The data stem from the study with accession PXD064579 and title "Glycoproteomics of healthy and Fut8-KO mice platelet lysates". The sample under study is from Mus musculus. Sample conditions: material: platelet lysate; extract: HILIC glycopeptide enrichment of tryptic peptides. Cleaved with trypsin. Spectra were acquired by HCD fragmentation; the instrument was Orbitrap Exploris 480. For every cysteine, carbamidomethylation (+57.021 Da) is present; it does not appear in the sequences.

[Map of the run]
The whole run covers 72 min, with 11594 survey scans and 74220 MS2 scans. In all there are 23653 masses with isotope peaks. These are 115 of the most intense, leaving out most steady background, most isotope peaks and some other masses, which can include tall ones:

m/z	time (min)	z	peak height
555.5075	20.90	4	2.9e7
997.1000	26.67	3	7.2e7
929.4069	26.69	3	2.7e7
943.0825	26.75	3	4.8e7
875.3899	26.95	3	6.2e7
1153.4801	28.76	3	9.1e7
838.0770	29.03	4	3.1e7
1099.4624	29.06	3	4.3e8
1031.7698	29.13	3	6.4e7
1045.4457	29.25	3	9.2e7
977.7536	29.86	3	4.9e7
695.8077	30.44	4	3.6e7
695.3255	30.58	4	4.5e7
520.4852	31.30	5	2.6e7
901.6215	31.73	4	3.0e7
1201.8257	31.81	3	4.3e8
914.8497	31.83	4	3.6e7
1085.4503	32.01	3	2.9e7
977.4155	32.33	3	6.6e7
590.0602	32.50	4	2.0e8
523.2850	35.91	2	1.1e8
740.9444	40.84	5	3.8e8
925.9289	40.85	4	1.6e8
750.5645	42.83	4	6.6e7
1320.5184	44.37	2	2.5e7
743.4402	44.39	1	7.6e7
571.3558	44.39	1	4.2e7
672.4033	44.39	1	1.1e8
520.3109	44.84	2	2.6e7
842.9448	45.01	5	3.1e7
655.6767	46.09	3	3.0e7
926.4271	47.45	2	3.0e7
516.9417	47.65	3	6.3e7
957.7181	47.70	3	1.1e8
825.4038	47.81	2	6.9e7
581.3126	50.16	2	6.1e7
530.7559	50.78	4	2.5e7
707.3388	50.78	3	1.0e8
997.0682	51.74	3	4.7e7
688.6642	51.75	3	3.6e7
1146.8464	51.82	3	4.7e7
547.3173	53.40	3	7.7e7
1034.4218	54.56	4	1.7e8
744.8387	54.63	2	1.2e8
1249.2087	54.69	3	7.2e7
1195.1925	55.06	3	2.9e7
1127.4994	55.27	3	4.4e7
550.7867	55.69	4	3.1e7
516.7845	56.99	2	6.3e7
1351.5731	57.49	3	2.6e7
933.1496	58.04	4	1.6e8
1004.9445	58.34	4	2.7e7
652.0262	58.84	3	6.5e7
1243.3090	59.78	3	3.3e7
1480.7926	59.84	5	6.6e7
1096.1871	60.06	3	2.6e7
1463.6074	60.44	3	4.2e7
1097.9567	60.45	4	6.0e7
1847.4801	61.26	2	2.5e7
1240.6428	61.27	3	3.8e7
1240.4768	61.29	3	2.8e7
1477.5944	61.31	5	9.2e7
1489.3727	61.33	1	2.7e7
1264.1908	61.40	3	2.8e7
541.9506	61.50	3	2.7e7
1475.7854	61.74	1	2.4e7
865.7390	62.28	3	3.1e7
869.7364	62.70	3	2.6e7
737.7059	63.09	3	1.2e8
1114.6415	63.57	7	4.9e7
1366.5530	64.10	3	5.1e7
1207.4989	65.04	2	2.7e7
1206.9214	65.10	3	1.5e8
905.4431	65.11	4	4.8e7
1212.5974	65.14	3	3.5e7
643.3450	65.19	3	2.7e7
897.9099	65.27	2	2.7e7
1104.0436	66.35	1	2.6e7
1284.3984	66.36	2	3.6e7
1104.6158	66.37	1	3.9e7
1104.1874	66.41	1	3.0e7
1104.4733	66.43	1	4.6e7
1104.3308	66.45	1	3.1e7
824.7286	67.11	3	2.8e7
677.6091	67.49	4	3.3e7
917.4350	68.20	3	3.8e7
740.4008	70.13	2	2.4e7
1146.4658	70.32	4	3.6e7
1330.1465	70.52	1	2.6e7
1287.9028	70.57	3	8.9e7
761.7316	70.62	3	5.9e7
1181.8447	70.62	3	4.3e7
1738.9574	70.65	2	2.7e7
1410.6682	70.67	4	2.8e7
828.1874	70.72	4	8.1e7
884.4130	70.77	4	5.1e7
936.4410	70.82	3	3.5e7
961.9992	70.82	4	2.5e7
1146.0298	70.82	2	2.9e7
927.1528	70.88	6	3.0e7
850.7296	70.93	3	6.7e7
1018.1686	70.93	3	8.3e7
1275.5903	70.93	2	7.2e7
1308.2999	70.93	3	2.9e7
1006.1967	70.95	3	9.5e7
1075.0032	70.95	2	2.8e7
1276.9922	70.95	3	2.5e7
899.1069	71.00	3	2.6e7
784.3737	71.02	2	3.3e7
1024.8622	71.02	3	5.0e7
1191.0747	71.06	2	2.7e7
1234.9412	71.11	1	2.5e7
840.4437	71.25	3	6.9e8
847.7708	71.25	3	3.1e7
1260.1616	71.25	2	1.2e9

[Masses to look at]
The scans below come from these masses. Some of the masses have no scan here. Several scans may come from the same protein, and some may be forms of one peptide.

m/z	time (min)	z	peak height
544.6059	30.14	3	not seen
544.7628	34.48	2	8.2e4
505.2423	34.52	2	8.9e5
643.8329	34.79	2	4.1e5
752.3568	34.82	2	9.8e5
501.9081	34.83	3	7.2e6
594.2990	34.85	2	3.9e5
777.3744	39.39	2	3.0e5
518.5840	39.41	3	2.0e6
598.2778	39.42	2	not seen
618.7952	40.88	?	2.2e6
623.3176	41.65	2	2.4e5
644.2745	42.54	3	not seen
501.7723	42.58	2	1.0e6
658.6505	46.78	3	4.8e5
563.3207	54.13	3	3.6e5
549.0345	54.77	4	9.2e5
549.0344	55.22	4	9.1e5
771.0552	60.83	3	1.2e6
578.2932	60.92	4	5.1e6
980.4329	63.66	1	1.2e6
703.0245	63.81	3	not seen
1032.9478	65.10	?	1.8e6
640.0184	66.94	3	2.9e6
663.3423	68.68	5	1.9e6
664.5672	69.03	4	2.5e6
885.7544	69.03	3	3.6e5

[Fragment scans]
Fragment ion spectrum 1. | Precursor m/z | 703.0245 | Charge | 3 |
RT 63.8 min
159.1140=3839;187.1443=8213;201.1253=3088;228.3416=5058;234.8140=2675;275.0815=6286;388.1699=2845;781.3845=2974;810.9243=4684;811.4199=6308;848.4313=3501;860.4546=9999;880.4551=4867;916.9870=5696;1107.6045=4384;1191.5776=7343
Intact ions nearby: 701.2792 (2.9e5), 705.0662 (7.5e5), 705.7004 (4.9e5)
Ions assigned: y7 781.3845 | y8 880.4551 | y10 1107.6045 | y15²⁺ 810.9243 | y16²⁺ 860.4546 | y17²⁺ 916.9870 | b2 275.0815 | b3 388.1699 | internal LS 201.1253 | y15²⁺+i 811.4199
Match: NCLVNDQGVVKVSDFGLSR [0.90]

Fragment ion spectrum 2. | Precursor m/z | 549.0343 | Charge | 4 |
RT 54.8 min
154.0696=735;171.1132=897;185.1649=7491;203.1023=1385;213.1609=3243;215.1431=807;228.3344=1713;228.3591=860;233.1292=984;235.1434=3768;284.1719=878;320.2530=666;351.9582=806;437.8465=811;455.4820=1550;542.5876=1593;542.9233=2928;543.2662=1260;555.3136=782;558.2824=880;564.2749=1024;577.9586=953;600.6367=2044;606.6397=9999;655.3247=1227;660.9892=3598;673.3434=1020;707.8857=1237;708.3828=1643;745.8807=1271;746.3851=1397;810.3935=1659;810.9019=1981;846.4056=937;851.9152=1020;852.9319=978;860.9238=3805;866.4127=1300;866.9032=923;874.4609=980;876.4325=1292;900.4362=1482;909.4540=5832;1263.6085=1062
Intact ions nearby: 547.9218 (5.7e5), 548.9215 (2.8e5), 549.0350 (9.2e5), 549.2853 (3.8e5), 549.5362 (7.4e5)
Ions assigned: y2 284.1719 | y6 876.4325 | y9 1263.6085 | y11²⁺ 745.8807 | y12²⁺ 810.3935 | y13²⁺ 860.9238 | y14²⁺ 909.4540 | y14³⁺ 606.6397 | y15³⁺ 660.9892 | b2 213.1609 | y13-H2O²⁺ 851.9152 | y14-H2O²⁺ 900.4362 | a2 185.1649 | internal PTEKV 555.3136 | y11²⁺+i 746.3851 | y12²⁺+i 810.9019
Match: IVYPTEKVNCLDKYWHK [0.99]

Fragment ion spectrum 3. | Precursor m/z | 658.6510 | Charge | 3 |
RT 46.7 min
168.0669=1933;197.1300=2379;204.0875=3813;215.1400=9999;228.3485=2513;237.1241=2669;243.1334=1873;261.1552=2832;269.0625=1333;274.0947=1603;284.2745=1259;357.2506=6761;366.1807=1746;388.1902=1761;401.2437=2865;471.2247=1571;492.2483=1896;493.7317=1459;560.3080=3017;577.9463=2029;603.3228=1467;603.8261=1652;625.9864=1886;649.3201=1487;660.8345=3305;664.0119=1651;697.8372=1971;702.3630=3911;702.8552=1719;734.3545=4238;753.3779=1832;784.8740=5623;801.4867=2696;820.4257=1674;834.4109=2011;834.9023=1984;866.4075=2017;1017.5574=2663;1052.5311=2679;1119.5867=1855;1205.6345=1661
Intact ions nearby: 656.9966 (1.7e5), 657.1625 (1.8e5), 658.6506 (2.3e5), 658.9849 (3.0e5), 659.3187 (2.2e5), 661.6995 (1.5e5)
Ions assigned: y2 261.1552 | y5 560.3080 | y7 801.4867 | y7²⁺ 401.2437 | y9 1017.5574 | y11 1205.6345 | y11²⁺ 603.3228 | y12²⁺ 660.8345 | y13²⁺ 734.3545 | y14²⁺ 784.8740 | y15²⁺ 866.4075 | b2 243.1334 | y15-CH4SO²⁺ 834.4109 | b3-H2O 388.1902 | a2 215.1400 | y11²⁺+i 603.8261
Match: EIYTM(+15.99)DSTTDIKADINK [0.99]

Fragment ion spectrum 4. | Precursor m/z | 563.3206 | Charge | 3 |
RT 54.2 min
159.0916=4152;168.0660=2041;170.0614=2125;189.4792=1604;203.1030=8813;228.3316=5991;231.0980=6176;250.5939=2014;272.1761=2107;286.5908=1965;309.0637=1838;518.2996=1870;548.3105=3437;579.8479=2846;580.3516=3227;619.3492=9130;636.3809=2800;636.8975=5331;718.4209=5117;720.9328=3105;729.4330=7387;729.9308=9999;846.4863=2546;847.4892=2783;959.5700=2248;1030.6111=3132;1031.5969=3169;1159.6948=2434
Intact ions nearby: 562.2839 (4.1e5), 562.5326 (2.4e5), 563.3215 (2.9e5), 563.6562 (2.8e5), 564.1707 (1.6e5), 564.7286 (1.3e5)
Ions assigned: y5 548.3105 | y6 619.3492 | y7 718.4209 | y8 846.4863 | y9 959.5700 | y10 1030.6111 | y11²⁺ 579.8479 | y12²⁺ 636.3809 | y13²⁺ 729.4330 | b2 231.0980 | y13-NH3²⁺ 720.9328 | a2 203.1030 | imm W 159.0916 | y11²⁺+i 580.3516 | y13²⁺+i 729.9308
Match: TEWIKAIQVASRTGK [0.99]

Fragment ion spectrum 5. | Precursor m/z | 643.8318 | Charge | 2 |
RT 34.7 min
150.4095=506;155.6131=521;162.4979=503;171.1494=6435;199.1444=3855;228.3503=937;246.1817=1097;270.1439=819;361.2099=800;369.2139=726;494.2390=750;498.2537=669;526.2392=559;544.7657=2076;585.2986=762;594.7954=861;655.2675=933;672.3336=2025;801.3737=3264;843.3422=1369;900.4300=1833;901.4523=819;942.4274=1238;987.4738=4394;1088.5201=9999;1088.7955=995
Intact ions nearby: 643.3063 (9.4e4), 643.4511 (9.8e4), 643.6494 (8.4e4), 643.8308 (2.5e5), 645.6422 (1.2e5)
Ions assigned: y2 246.1817 | y3 361.2099 | y5 585.2986 | y6 672.3336 | y7 801.3737 | y8 900.4300 | y9 987.4738 | y9²⁺ 494.2390 | y10 1088.5201 | y10²⁺ 544.7657 | b2 199.1444 | b4-H2O 369.2139 | a2 171.1494
Match: VVTSVESSHDVK [0.99]

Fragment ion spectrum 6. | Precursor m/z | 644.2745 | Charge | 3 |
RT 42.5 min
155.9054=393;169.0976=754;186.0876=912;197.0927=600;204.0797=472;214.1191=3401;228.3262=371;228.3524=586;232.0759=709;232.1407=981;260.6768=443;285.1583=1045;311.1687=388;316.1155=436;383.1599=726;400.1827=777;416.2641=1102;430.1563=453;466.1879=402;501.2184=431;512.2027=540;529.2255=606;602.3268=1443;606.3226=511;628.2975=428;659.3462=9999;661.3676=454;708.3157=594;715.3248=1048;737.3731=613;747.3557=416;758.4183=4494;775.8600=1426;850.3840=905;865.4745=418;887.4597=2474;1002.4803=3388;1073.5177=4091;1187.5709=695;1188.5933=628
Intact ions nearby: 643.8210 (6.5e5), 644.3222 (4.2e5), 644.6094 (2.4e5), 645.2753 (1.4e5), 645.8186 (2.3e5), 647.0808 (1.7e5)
Ions assigned: y5 606.3226 | y6 737.3731 | y7 865.4745 | y10²⁺ 628.2975 | y11²⁺ 708.3157 | y13²⁺ 850.3840 | b2 232.0759 | a2 204.0797
Match: ACFHCETCKMTLNMK [0.90]
Likely also present: VNADEVGGEALGR, 2+, precursor 643.82. Ions: b2 214.1191 | y2 232.1407 | b3 285.1583 | b4 400.1827 | y4 416.2641 | b5 529.2255 | y6 602.3268 | y8 758.4183 | y9 887.4597 | y12 1187.5709

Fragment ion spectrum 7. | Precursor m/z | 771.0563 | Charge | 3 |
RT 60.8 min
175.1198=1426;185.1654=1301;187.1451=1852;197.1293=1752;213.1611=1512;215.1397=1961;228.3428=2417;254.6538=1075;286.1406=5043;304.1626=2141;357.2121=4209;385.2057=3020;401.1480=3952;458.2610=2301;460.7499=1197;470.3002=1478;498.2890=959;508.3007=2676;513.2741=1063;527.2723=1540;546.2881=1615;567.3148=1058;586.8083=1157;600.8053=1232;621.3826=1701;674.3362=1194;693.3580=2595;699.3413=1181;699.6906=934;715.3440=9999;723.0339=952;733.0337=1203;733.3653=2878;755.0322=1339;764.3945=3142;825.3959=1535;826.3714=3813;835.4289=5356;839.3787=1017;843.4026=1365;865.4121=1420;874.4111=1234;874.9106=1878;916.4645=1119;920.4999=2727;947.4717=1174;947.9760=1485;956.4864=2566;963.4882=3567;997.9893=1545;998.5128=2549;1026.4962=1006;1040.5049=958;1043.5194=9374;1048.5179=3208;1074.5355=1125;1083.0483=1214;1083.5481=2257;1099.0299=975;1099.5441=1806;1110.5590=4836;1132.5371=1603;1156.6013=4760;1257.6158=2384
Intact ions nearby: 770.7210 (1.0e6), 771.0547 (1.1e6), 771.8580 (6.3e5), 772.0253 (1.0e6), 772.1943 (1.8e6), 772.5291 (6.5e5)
Ions assigned: y1 175.1198 | y2 304.1626 | y4 546.2881 | y5 693.3580 | y6 764.3945 | y7 835.4289 | y8 963.4882 | y9 1110.5590 | y10 1257.6158 | y15²⁺ 947.4717 | y16²⁺ 997.9893 | y17²⁺ 1048.5179 | y17³⁺ 699.3413 | y18²⁺ 1099.0299 | b2 215.1397 | b8 916.4645 | b9²⁺ 527.2723 | b10²⁺ 600.8053 | b11²⁺ 674.3362 | y14-NH3²⁺ 874.9106 | b2-H2O 197.1293 | b15-NH3²⁺ 874.4111 | a2 187.1451 | y15²⁺+i 947.9760
Match: ITTTKQQDHFFQAAFLEER via the M+1 peak [0.99]

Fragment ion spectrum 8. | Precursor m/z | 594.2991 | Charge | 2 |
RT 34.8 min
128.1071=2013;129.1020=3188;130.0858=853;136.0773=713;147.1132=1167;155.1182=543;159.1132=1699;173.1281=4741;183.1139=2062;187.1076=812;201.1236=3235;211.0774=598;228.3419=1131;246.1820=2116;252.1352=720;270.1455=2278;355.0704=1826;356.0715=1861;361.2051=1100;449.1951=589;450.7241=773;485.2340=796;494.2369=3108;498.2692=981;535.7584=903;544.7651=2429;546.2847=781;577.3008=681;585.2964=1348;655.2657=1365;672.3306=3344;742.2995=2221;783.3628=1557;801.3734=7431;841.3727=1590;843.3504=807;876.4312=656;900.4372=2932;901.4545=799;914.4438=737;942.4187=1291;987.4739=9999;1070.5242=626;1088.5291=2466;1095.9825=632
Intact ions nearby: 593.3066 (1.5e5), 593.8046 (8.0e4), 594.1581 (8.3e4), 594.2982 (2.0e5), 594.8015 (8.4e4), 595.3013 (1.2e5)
Relative to scan 5, the neutral mass is about 99.07 Da lighter. Shared peaks include that scan's y5, y6, y7, y8, y9, y9²⁺, y10 and y10²⁺.
Ions assigned: y1 147.1132 | y2 246.1820 | y3 361.2051 | y4 498.2692 | y5 585.2964 | y6 672.3306 | y7 801.3734 | y8 900.4372 | y8²⁺ 450.7241 | y9 987.4739 | y9²⁺ 494.2369 | y10 1088.5291 | y10²⁺ 544.7651 | b2 201.1236 | b9 942.4187 | y1-H2O 129.1020 | y1-NH3 130.0858 | y7-H2O 783.3628 | y9-H2O²⁺ 485.2340 | y10-H2O 1070.5242 | y10-H2O²⁺ 535.7584 | b2-H2O 183.1139 | b3-H2O 270.1455 | a2 173.1281 | internal SV-CO 159.1132 | internal SV 187.1076
Match: VTSVESSHDVK [0.99]

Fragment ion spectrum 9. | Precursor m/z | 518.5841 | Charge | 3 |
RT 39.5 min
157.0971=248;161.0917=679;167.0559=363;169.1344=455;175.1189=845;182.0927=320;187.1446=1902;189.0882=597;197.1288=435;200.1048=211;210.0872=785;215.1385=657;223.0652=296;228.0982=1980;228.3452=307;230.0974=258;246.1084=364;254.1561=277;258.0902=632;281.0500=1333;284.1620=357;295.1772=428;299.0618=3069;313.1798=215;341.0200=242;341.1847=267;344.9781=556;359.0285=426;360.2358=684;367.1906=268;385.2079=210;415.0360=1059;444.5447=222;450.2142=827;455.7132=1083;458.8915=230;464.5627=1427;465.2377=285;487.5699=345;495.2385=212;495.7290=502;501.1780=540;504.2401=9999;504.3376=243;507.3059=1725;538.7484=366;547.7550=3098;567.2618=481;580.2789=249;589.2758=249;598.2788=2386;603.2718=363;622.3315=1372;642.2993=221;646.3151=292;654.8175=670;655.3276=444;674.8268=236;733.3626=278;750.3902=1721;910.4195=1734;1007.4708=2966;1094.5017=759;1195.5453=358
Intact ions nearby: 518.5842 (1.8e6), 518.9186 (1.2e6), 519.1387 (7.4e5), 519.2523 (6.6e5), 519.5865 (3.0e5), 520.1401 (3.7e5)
Ions assigned: y1 175.1189 | y3 360.2358 | y4 507.3059 | y4²⁺ 254.1561 | y5 622.3315 | y6 750.3902 | y7 910.4195 | y7²⁺ 455.7132 | y8 1007.4708 | y8²⁺ 504.2401 | y9 1094.5017 | y9²⁺ 547.7550 | y10 1195.5453 | y10²⁺ 598.2788 | y11²⁺ 654.8175 | b3 246.1084 | y6-NH3 733.3626 | y8-H2O²⁺ 495.2385 | y8-NH3²⁺ 495.7290 | y9-H2O²⁺ 538.7484 | y10-H2O²⁺ 589.2758 | y11-NH3²⁺ 646.3151 | b3-H2O 228.0982 | b4-H2O 341.1847 | internal ST-CO 161.0917 | internal TL-CO 187.1446 | internal ST 189.0882 | internal TL-H2O 197.1288 | internal TL 215.1385 | internal PC-CO 230.0974 | internal PC 258.0902 | internal PCQD 501.1780
Match: GSTLTSPCQDFGKR [0.99]

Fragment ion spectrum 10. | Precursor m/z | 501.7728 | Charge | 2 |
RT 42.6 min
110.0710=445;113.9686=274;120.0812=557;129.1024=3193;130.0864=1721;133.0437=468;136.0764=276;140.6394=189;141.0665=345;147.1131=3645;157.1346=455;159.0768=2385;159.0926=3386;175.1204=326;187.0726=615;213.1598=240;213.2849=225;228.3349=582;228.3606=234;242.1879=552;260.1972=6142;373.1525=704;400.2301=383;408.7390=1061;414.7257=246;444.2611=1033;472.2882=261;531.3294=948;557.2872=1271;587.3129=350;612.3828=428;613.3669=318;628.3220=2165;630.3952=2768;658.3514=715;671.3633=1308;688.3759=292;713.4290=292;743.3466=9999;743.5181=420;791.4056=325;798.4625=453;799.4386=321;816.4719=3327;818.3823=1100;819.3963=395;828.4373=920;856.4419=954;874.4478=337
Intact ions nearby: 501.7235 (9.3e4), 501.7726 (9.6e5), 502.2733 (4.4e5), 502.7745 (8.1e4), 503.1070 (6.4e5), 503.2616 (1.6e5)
Ions assigned: y1 147.1131 | y2 260.1972 | y4 531.3294 | y5 630.3952 | y6 816.4719 | y6²⁺ 408.7390 | y7²⁺ 444.2611 | b2 187.0726 | b3 373.1525 | b5 628.3220 | b6 743.3466 | b7 856.4419 | y1-H2O 129.1024 | y1-NH3 130.0864 | y2-H2O 242.1879 | y5-H2O 612.3828 | y5-NH3 613.3669 | y6-H2O 798.4625 | y6-NH3 799.4386 | y6-NH3²⁺ 400.2301 | a2 159.0768 | a7 828.4373 | internal WVRD 557.2872 | imm W 159.0926
Match: DAWVRDIK [0.99]

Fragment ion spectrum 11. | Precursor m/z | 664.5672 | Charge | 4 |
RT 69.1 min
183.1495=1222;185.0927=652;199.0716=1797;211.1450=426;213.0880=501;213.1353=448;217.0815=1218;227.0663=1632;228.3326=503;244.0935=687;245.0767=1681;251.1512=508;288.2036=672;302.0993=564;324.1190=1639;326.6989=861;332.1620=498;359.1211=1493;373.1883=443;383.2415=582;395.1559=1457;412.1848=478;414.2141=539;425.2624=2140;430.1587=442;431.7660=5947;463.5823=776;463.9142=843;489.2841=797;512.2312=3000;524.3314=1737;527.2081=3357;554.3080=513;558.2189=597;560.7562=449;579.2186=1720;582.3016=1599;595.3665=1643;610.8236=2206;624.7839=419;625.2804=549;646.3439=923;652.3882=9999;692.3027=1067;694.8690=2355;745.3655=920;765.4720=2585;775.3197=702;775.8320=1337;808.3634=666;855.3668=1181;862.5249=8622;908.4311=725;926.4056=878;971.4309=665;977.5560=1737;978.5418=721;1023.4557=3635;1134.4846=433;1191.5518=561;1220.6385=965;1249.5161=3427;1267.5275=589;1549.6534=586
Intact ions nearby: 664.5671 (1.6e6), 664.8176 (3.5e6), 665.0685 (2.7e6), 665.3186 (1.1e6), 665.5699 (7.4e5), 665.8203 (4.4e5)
Ions assigned: y2 288.2036 | y3 425.2624 | y3²⁺ 213.1353 | y4 524.3314 | y5 595.3665 | y6 652.3882 | y6²⁺ 326.6989 | y7 765.4720 | y7²⁺ 383.2415 | y8 862.5249 | y8²⁺ 431.7660 | y9 977.5560 | y9²⁺ 489.2841 | y12 1220.6385 | y12²⁺ 610.8236 | y13²⁺ 646.3439 | y14²⁺ 694.8690 | y14³⁺ 463.5823 | b2 245.0767 | b10 1267.5275 | b14 1549.6534 | b2-H2O 227.0663 | b3-H2O 324.1190 | b4-H2O 395.1559 | b5-H2O 558.2189 | b7-H2O 808.3634 | b8-H2O 971.4309 | b9-H2O 1134.4846 | b10-H2O 1249.5161 | a2 217.0815 | internal PL-CO 183.1495 | internal DP-CO 185.0927 | internal PL 211.1450 | internal DP 213.0880 | internal GGE 244.0935 | internal LH 251.1512 | internal GED 302.0993 | internal PAY 332.1620 | internal GGED 359.1211 | internal PAGGE 412.1848 | internal YLH 414.2141 | internal PAGGED 527.2081 | internal HYYD 579.2186 | internal PAYLH 582.3016 | internal PAYLHY 745.3655 | y14³⁺+i 463.9142
Match: EDPAYLHYYDPAGGEDPLGAVHLR [0.99]

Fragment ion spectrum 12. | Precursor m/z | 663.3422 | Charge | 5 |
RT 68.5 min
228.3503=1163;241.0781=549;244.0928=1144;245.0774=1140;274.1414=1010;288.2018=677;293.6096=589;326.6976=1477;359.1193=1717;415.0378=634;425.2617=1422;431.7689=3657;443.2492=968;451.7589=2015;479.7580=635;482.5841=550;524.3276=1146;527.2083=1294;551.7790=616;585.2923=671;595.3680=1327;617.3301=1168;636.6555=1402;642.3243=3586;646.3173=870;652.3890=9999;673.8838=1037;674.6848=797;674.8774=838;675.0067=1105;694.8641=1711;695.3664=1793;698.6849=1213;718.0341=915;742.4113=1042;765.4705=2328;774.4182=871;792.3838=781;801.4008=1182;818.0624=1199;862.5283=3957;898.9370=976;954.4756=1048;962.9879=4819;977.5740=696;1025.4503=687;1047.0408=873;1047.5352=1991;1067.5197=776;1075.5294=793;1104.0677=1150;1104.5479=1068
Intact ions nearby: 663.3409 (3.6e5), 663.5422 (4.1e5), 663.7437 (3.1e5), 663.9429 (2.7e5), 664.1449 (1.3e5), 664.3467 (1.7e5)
Relative to scan 11, the neutral mass is about 657.43 Da heavier. The peaks in common include scan 11's y4, y5, y6, y6²⁺, y7, y8, y8²⁺ and y14²⁺.
Ions assigned: y2 288.2018 | y3 425.2617 | y4 524.3276 | y5 595.3680 | y6 652.3890 | y6²⁺ 326.6976 | y7 765.4705 | y8 862.5283 | y8²⁺ 431.7689 | y14²⁺ 694.8641 | b7²⁺ 451.7589 | b10²⁺ 617.3301 | b11²⁺ 673.8838 | b12²⁺ 742.4113 | b15²⁺ 962.9879 | b15³⁺ 642.3243 | b16³⁺ 674.6848 | b17²⁺ 1047.0408 | b18²⁺ 1075.5294 | b19²⁺ 1104.0677 | b7-NH3²⁺ 443.2492 | b15-NH3²⁺ 954.4756 | internal GGE 244.0928 | internal ED 245.0774 | internal GGED 359.1193 | internal PAGGED 527.2083 | y14²⁺+i 695.3664 | b17²⁺+i 1047.5352
Match: KFILREDPAYLHYYDPAGGEDPLGAVHLR [0.99]

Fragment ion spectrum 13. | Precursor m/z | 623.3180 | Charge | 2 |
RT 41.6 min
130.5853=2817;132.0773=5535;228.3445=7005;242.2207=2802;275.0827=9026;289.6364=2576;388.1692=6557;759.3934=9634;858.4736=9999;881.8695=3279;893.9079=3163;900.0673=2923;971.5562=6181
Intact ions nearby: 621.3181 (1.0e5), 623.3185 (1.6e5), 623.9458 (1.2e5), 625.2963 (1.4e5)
Ions assigned: y7 759.3934 | y8 858.4736 | y9 971.5562 | b2 275.0827 | b3 388.1692
Match: NCLVNDQGVVK [0.90]

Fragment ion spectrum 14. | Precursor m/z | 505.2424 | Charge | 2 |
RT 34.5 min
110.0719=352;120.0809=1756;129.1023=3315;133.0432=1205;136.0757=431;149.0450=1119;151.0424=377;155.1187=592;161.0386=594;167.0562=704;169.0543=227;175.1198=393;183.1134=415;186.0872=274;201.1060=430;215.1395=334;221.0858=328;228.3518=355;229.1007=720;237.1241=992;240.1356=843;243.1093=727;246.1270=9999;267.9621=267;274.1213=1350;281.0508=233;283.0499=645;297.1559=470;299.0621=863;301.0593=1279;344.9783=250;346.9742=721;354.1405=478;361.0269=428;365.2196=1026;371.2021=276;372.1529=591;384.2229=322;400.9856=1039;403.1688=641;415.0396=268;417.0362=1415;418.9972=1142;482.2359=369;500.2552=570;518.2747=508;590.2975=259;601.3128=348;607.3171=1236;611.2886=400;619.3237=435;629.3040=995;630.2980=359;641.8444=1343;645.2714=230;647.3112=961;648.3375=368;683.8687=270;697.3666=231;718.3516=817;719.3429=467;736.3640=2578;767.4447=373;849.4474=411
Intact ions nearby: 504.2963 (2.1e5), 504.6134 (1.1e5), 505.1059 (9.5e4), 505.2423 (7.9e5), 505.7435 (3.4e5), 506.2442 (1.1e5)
Ions assigned: y2 237.1241 | y3 365.2196 | y6 607.3171 | y7 736.3640 | y8 849.4474 | b2 274.1213 | b3 403.1688 | b6 645.2714 | y6-NH3 590.2975 | y7-H2O 718.3516 | y7-NH3 719.3429 | a1 133.0432 | a2 246.1270 | internal GQ 186.0872 | internal GGQ 243.1093 | internal GGQK 371.2021 | internal EGGQ 372.1529 | imm F 120.0809
Match: CIEGGQKFA [0.98]

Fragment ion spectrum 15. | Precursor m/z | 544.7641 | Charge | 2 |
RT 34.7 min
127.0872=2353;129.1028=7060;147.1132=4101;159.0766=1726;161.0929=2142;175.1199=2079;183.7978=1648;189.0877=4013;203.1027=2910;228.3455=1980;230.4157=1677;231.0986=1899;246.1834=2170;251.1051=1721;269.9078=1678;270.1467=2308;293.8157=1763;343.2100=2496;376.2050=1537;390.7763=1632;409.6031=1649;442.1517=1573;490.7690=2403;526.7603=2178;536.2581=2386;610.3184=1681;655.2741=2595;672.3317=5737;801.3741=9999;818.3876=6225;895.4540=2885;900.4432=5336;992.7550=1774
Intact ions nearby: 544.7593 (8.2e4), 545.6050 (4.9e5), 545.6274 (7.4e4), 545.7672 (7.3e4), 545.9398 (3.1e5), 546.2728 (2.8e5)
Compared with scan 8, this peptide measures about 99.07 Da lighter. Recurring here: that scan's y1, y2, y6, y7 and y8.
Ions assigned: y1 147.1132 | y2 246.1834 | y6 672.3317 | y7 801.3741 | y8 900.4432 | b2 189.0877 | y1-H2O 129.1028 | b3-H2O 270.1467 | a2 161.0929
Match: TSVESSHDVK [0.99]

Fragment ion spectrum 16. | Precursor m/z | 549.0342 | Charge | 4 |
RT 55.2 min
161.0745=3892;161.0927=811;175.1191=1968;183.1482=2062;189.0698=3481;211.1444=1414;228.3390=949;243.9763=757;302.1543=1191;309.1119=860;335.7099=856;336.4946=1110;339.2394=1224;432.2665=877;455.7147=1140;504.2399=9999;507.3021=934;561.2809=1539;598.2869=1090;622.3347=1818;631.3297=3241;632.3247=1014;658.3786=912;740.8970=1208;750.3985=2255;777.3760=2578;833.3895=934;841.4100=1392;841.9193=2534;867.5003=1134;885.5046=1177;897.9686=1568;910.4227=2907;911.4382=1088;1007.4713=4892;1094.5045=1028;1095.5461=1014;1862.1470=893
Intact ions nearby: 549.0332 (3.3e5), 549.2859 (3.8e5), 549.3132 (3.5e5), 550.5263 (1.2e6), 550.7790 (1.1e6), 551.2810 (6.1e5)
Relative to scan 9, the neutral mass is about 639.38 Da heavier. The peaks in common include scan 9's y5, y6, y7, y7²⁺, y8, y8²⁺, y9 and y10²⁺.
Ions assigned: y1 175.1191 | y4 507.3021 | y5 622.3347 | y6 750.3985 | y7 910.4227 | y7²⁺ 455.7147 | y8 1007.4713 | y8²⁺ 504.2399 | y8³⁺ 336.4946 | y9 1094.5045 | y10²⁺ 598.2869 | y14²⁺ 777.3760 | y15²⁺ 841.4100 | y15³⁺ 561.2809 | y16²⁺ 897.9686 | y17³⁺ 631.3297 | b2 189.0698 | b3 302.1543 | a2 161.0745 | internal IP-CO 183.1482 | internal IP 211.1444 | internal PLK 339.2394 | y15²⁺+i 841.9193
Match: GMIPLKGSTLTSPCQDFGKR [0.99]

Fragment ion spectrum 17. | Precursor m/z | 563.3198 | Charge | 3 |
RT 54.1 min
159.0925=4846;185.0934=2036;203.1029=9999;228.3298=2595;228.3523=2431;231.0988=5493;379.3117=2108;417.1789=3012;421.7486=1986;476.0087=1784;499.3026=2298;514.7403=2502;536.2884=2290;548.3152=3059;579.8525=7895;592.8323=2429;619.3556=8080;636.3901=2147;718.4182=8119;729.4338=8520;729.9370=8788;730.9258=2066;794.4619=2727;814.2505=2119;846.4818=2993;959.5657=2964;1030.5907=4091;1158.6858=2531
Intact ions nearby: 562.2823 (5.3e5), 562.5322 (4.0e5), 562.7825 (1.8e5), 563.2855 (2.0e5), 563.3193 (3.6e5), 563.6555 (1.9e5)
The same precursor as scan 4 and at about the same time. Recurring here: scan 4's y6, y7, y8, y9, y10, y11²⁺, y12²⁺ and y13²⁺.
Ions assigned: y5 548.3152 | y6 619.3556 | y7 718.4182 | y8 846.4818 | y9 959.5657 | y10 1030.5907 | y11 1158.6858 | y11²⁺ 579.8525 | y12²⁺ 636.3901 | y13²⁺ 729.4338 | b2 231.0988 | b3 417.1789 | b7²⁺ 421.7486 | a2 203.1029 | internal WIKA 499.3026 | imm W 159.0925 | y13²⁺+i 729.9370
Match: TEWIKAIQVASRTGK [0.99]

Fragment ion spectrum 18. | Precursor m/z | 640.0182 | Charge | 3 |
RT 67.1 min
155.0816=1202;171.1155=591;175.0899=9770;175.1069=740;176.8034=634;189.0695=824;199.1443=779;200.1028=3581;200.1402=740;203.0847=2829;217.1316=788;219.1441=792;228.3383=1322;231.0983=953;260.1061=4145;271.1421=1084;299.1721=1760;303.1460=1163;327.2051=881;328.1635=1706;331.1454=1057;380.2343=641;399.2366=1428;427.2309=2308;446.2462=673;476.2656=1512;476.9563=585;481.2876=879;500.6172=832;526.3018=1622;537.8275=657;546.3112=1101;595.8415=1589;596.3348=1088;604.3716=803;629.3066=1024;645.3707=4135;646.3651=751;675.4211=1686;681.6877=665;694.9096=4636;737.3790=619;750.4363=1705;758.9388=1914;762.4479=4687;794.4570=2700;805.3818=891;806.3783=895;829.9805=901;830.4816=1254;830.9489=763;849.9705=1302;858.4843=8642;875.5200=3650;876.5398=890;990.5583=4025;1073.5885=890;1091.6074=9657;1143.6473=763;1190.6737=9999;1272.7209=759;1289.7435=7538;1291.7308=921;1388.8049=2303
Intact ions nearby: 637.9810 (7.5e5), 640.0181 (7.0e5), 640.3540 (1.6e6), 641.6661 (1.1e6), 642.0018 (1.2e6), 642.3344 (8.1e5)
Ions assigned: y5 604.3716 | y6 675.4211 | y7 762.4479 | y9 990.5583 | y10 1091.6074 | y10²⁺ 546.3112 | y11 1190.6737 | y11²⁺ 595.8415 | y12 1289.7435 | y12²⁺ 645.3707 | y13 1388.8049 | y13²⁺ 694.9096 | y14²⁺ 758.9388 | y15²⁺ 794.4570 | y16²⁺ 829.9805 | y17²⁺ 858.4843 | b2 203.0847 | b3 260.1061 | b4 331.1454 | b7 629.3066 | y10-H2O 1073.5885 | y12-NH3 1272.7209 | y17-NH3²⁺ 849.9705 | a2 175.0899 | a4 303.1460 | internal MG 189.0695 | internal VV 199.1443 | internal AQ 200.1028 | internal AAQ 271.1421 | internal AQV 299.1721 | internal QVV 327.2051 | internal GAAQ 328.1635 | y16²⁺+i 830.4816
Match: AMGAAQVVVTDLSASRLTK [0.99]

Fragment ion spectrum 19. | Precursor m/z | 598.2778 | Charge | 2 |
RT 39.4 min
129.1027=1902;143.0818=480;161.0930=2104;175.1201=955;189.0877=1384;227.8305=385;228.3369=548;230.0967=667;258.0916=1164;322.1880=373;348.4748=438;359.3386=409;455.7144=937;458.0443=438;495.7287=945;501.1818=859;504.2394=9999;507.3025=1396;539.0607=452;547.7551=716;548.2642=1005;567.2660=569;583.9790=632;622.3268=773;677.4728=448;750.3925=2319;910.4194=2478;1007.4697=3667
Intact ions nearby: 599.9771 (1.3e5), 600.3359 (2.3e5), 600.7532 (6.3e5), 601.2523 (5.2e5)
Relative to scan 9, the neutral mass is about 358.19 Da lighter. Shared peaks include that scan's y4, y5, y6, y7, y7²⁺, y8, y8²⁺ and y9²⁺.
Ions assigned: y1 175.1201 | y4 507.3025 | y5 622.3268 | y6 750.3925 | y7 910.4194 | y7²⁺ 455.7144 | y8 1007.4697 | y8²⁺ 504.2394 | y9²⁺ 547.7551 | b2 189.0877 | y8-NH3²⁺ 495.7287 | a2 161.0930 | internal PC-CO 230.0967 | internal PC 258.0916
Match: TSPCQDFGKR [0.99]

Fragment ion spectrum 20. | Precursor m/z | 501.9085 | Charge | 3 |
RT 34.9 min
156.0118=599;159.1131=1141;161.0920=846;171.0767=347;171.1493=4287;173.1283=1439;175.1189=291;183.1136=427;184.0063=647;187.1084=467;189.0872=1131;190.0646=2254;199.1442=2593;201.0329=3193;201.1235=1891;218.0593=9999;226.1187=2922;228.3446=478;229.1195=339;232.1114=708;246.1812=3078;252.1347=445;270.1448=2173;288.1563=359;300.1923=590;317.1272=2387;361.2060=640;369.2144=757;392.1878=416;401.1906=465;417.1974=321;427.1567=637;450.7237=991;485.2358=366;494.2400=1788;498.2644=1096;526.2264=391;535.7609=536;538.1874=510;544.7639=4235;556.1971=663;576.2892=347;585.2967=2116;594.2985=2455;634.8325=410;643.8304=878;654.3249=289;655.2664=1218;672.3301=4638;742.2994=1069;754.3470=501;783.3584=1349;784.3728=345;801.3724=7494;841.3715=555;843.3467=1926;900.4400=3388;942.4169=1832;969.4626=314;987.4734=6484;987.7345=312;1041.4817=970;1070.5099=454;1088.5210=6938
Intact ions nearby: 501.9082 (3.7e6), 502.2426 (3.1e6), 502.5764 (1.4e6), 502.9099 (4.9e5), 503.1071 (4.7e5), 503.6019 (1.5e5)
Against scan 5, this peptide measures about 217.05 Da heavier. Shared peaks include that scan's y5, y6, y7, y8, y9, y9²⁺, y10 and y10²⁺.
Ions assigned: y2 246.1812 | y3 361.2060 | y4 498.2644 | y5 585.2967 | y6 672.3301 | y7 801.3724 | y7²⁺ 401.1906 | y8 900.4400 | y8²⁺ 450.7237 | y9 987.4734 | y9²⁺ 494.2400 | y10 1088.5210 | y10²⁺ 544.7639 | y11²⁺ 594.2985 | y12²⁺ 643.8304 | b2 218.0593 | b3 317.1272 | y6-H2O 654.3249 | y7-H2O 783.3584 | y7-H2O²⁺ 392.1878 | y9-H2O 969.4626 | y9-H2O²⁺ 485.2358 | y10-H2O 1070.5099 | y10-H2O²⁺ 535.7609 | y12-H2O²⁺ 634.8325 | a2 190.0646 | internal SV-CO 159.1131 | internal TS-CO 161.0920 | internal TS-H2O 171.0767 | internal VV-CO 171.1493 | internal VT-CO 173.1283 | internal VT-H2O 183.1136 | internal SV 187.1084 | internal TS 189.0872 | internal VV 199.1442 | internal VT 201.1235 | internal VE 229.1195 | internal VTS-H2O 270.1448 | internal VTS 288.1563 | internal VVT 300.1923 | internal TSVE 417.1974 | internal SSHD 427.1567
Match: GCVVTSVESSHDVK [0.99]

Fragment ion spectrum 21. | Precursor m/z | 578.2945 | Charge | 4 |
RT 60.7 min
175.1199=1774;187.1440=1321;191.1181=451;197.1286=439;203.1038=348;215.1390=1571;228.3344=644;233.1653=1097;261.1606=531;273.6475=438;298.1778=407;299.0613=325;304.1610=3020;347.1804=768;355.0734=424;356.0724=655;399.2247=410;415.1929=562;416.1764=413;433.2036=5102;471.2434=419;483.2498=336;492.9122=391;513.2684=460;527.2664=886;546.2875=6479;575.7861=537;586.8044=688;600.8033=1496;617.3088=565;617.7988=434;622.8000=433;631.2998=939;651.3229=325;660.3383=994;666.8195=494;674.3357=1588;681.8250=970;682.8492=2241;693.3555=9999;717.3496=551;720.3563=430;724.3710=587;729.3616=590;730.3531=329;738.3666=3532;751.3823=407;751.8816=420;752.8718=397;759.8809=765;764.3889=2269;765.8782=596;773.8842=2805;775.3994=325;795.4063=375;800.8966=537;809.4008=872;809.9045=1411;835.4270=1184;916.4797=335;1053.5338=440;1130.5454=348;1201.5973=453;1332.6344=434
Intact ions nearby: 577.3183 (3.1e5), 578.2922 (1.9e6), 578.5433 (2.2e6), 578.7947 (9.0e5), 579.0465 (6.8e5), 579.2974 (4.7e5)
Ions assigned: y1 175.1199 | y2 304.1610 | y3 433.2036 | y4 546.2875 | y4²⁺ 273.6475 | y5 693.3555 | y5²⁺ 347.1804 | y6 764.3889 | y7 835.4270 | b2 215.1390 | b8 916.4797 | b9 1053.5338 | b9²⁺ 527.2664 | b10²⁺ 600.8033 | b11²⁺ 674.3357 | b12²⁺ 738.3666 | b13²⁺ 773.8842 | b14²⁺ 809.4008 | y3-H2O 415.1929 | y3-NH3 416.1764 | b2-H2O 197.1286 | b3-H2O 298.1778 | b4-H2O 399.2247 | b12-H2O²⁺ 729.3616 | b14-NH3²⁺ 800.8966 | a2 187.1440 | internal TT 203.1038 | internal FL-CO 233.1653 | internal FL 261.1606 | b14²⁺+i 809.9045
Match: ITTTKQQDHFFQAAFLEER [0.99]

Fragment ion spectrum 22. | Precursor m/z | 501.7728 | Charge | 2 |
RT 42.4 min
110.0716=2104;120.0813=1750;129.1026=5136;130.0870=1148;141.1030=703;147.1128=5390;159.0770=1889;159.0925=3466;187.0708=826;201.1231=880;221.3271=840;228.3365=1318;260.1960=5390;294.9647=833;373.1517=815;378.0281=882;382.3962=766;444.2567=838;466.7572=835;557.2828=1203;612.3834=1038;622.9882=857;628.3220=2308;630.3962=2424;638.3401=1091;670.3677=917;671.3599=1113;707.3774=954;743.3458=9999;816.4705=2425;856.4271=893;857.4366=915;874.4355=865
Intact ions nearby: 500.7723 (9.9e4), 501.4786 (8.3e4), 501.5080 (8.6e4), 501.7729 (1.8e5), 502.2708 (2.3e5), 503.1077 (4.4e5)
The same precursor as scan 10 and at about the same time. The peaks in common include that scan's b5, b6, b7, y1, y2, y5, y6 and y7²⁺.
Ions assigned: y1 147.1128 | y2 260.1960 | y5 630.3962 | y6 816.4705 | y7²⁺ 444.2567 | b2 187.0708 | b3 373.1517 | b5 628.3220 | b6 743.3458 | b7 856.4271 | y1-H2O 129.1026 | y1-NH3 130.0870 | y5-H2O 612.3834 | a2 159.0770 | internal WVRD 557.2828 | imm W 159.0925 | b7+i 857.4366
Match: DAWVRDIK [0.99]

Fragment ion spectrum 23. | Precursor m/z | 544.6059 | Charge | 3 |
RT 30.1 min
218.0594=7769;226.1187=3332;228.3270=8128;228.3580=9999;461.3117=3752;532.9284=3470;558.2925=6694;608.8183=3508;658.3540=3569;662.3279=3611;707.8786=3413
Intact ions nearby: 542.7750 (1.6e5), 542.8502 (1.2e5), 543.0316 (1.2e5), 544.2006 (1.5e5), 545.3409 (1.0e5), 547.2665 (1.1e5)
Compared with scan 20, the neutral mass is about 128.09 Da heavier. Recurring here: scan 20's b2. Shifted by that mass, divided by the ion's charge: scan 20's y9²⁺ to 558.2925 (y10²⁺ here), y10²⁺ to 608.8183 (y11²⁺ here), y11²⁺ to 658.3540 (y12²⁺ here), y12²⁺ to 707.8786 (y13²⁺ here).
Ions assigned: y10²⁺ 558.2925 | y11²⁺ 608.8183 | y12²⁺ 658.3540 | y13²⁺ 707.8786 | b2 218.0594
Match: GCVVTSVESSHDVKK [0.90]

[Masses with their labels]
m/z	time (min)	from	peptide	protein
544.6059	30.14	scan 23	GCVVTSVESSHDVKK	Plek
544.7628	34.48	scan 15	TSVESSHDVK	Plek
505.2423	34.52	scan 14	CIEGGQKFA	Plek
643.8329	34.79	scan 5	VVTSVESSHDVK	Plek
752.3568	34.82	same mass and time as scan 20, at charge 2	GCVVTSVESSHDVK	Plek
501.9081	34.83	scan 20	GCVVTSVESSHDVK	Plek
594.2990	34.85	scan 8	VTSVESSHDVK	Plek
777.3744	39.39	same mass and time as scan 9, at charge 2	GSTLTSPCQDFGKR	Plek
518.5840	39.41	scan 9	GSTLTSPCQDFGKR	Plek
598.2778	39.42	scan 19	TSPCQDFGKR	Plek
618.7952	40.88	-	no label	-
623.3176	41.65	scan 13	NCLVNDQGVVK	Btk
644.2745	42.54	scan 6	ACFHCETCKMTLNMK	Lasp1
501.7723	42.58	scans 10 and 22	DAWVRDIK	Plek
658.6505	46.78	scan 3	EIYTM(+15.99)DSTTDIKADINK	Lamp1
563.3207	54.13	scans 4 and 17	TEWIKAIQVASRTGK	Plek
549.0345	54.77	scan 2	IVYPTEKVNCLDKYWHK	Lasp1
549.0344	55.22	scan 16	GMIPLKGSTLTSPCQDFGKR	Plek
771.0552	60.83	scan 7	ITTTKQQDHFFQAAFLEER via the M+1 peak	Plek
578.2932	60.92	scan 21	ITTTKQQDHFFQAAFLEER	Plek
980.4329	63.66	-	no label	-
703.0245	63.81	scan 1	NCLVNDQGVVKVSDFGLSR	Btk
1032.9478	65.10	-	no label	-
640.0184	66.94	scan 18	AMGAAQVVVTDLSASRLTK	Sord
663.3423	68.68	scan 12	KFILREDPAYLHYYDPAGGEDPLGAVHLR	Plek
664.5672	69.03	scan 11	EDPAYLHYYDPAGGEDPLGAVHLR	Plek
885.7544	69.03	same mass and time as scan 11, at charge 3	EDPAYLHYYDPAGGEDPLGAVHLR	Plek

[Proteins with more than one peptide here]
- Scans 1 and 13: 2 peptides of Tyrosine-protein kinase BTK (Btk, P35991). These scans cover residues 526-544 of its 659 residues.
- Scans 2 and 6: 2 peptides of LIM and SH3 domain protein 1 (Lasp1, Q61792). These scans cover residues 11-42 of its 263 residues.
- Scans 4, 5, 7, 8, 9, 10, 11, 12, 14, 15, 16, 17, 19, 20, 21, 22 and 23: 14 peptides of Pleckstrin (Plek, Q9JHK5). These scans cover residues 46-65, 71-97, 102-110, 265-308 and 336-350 of its 350 residues.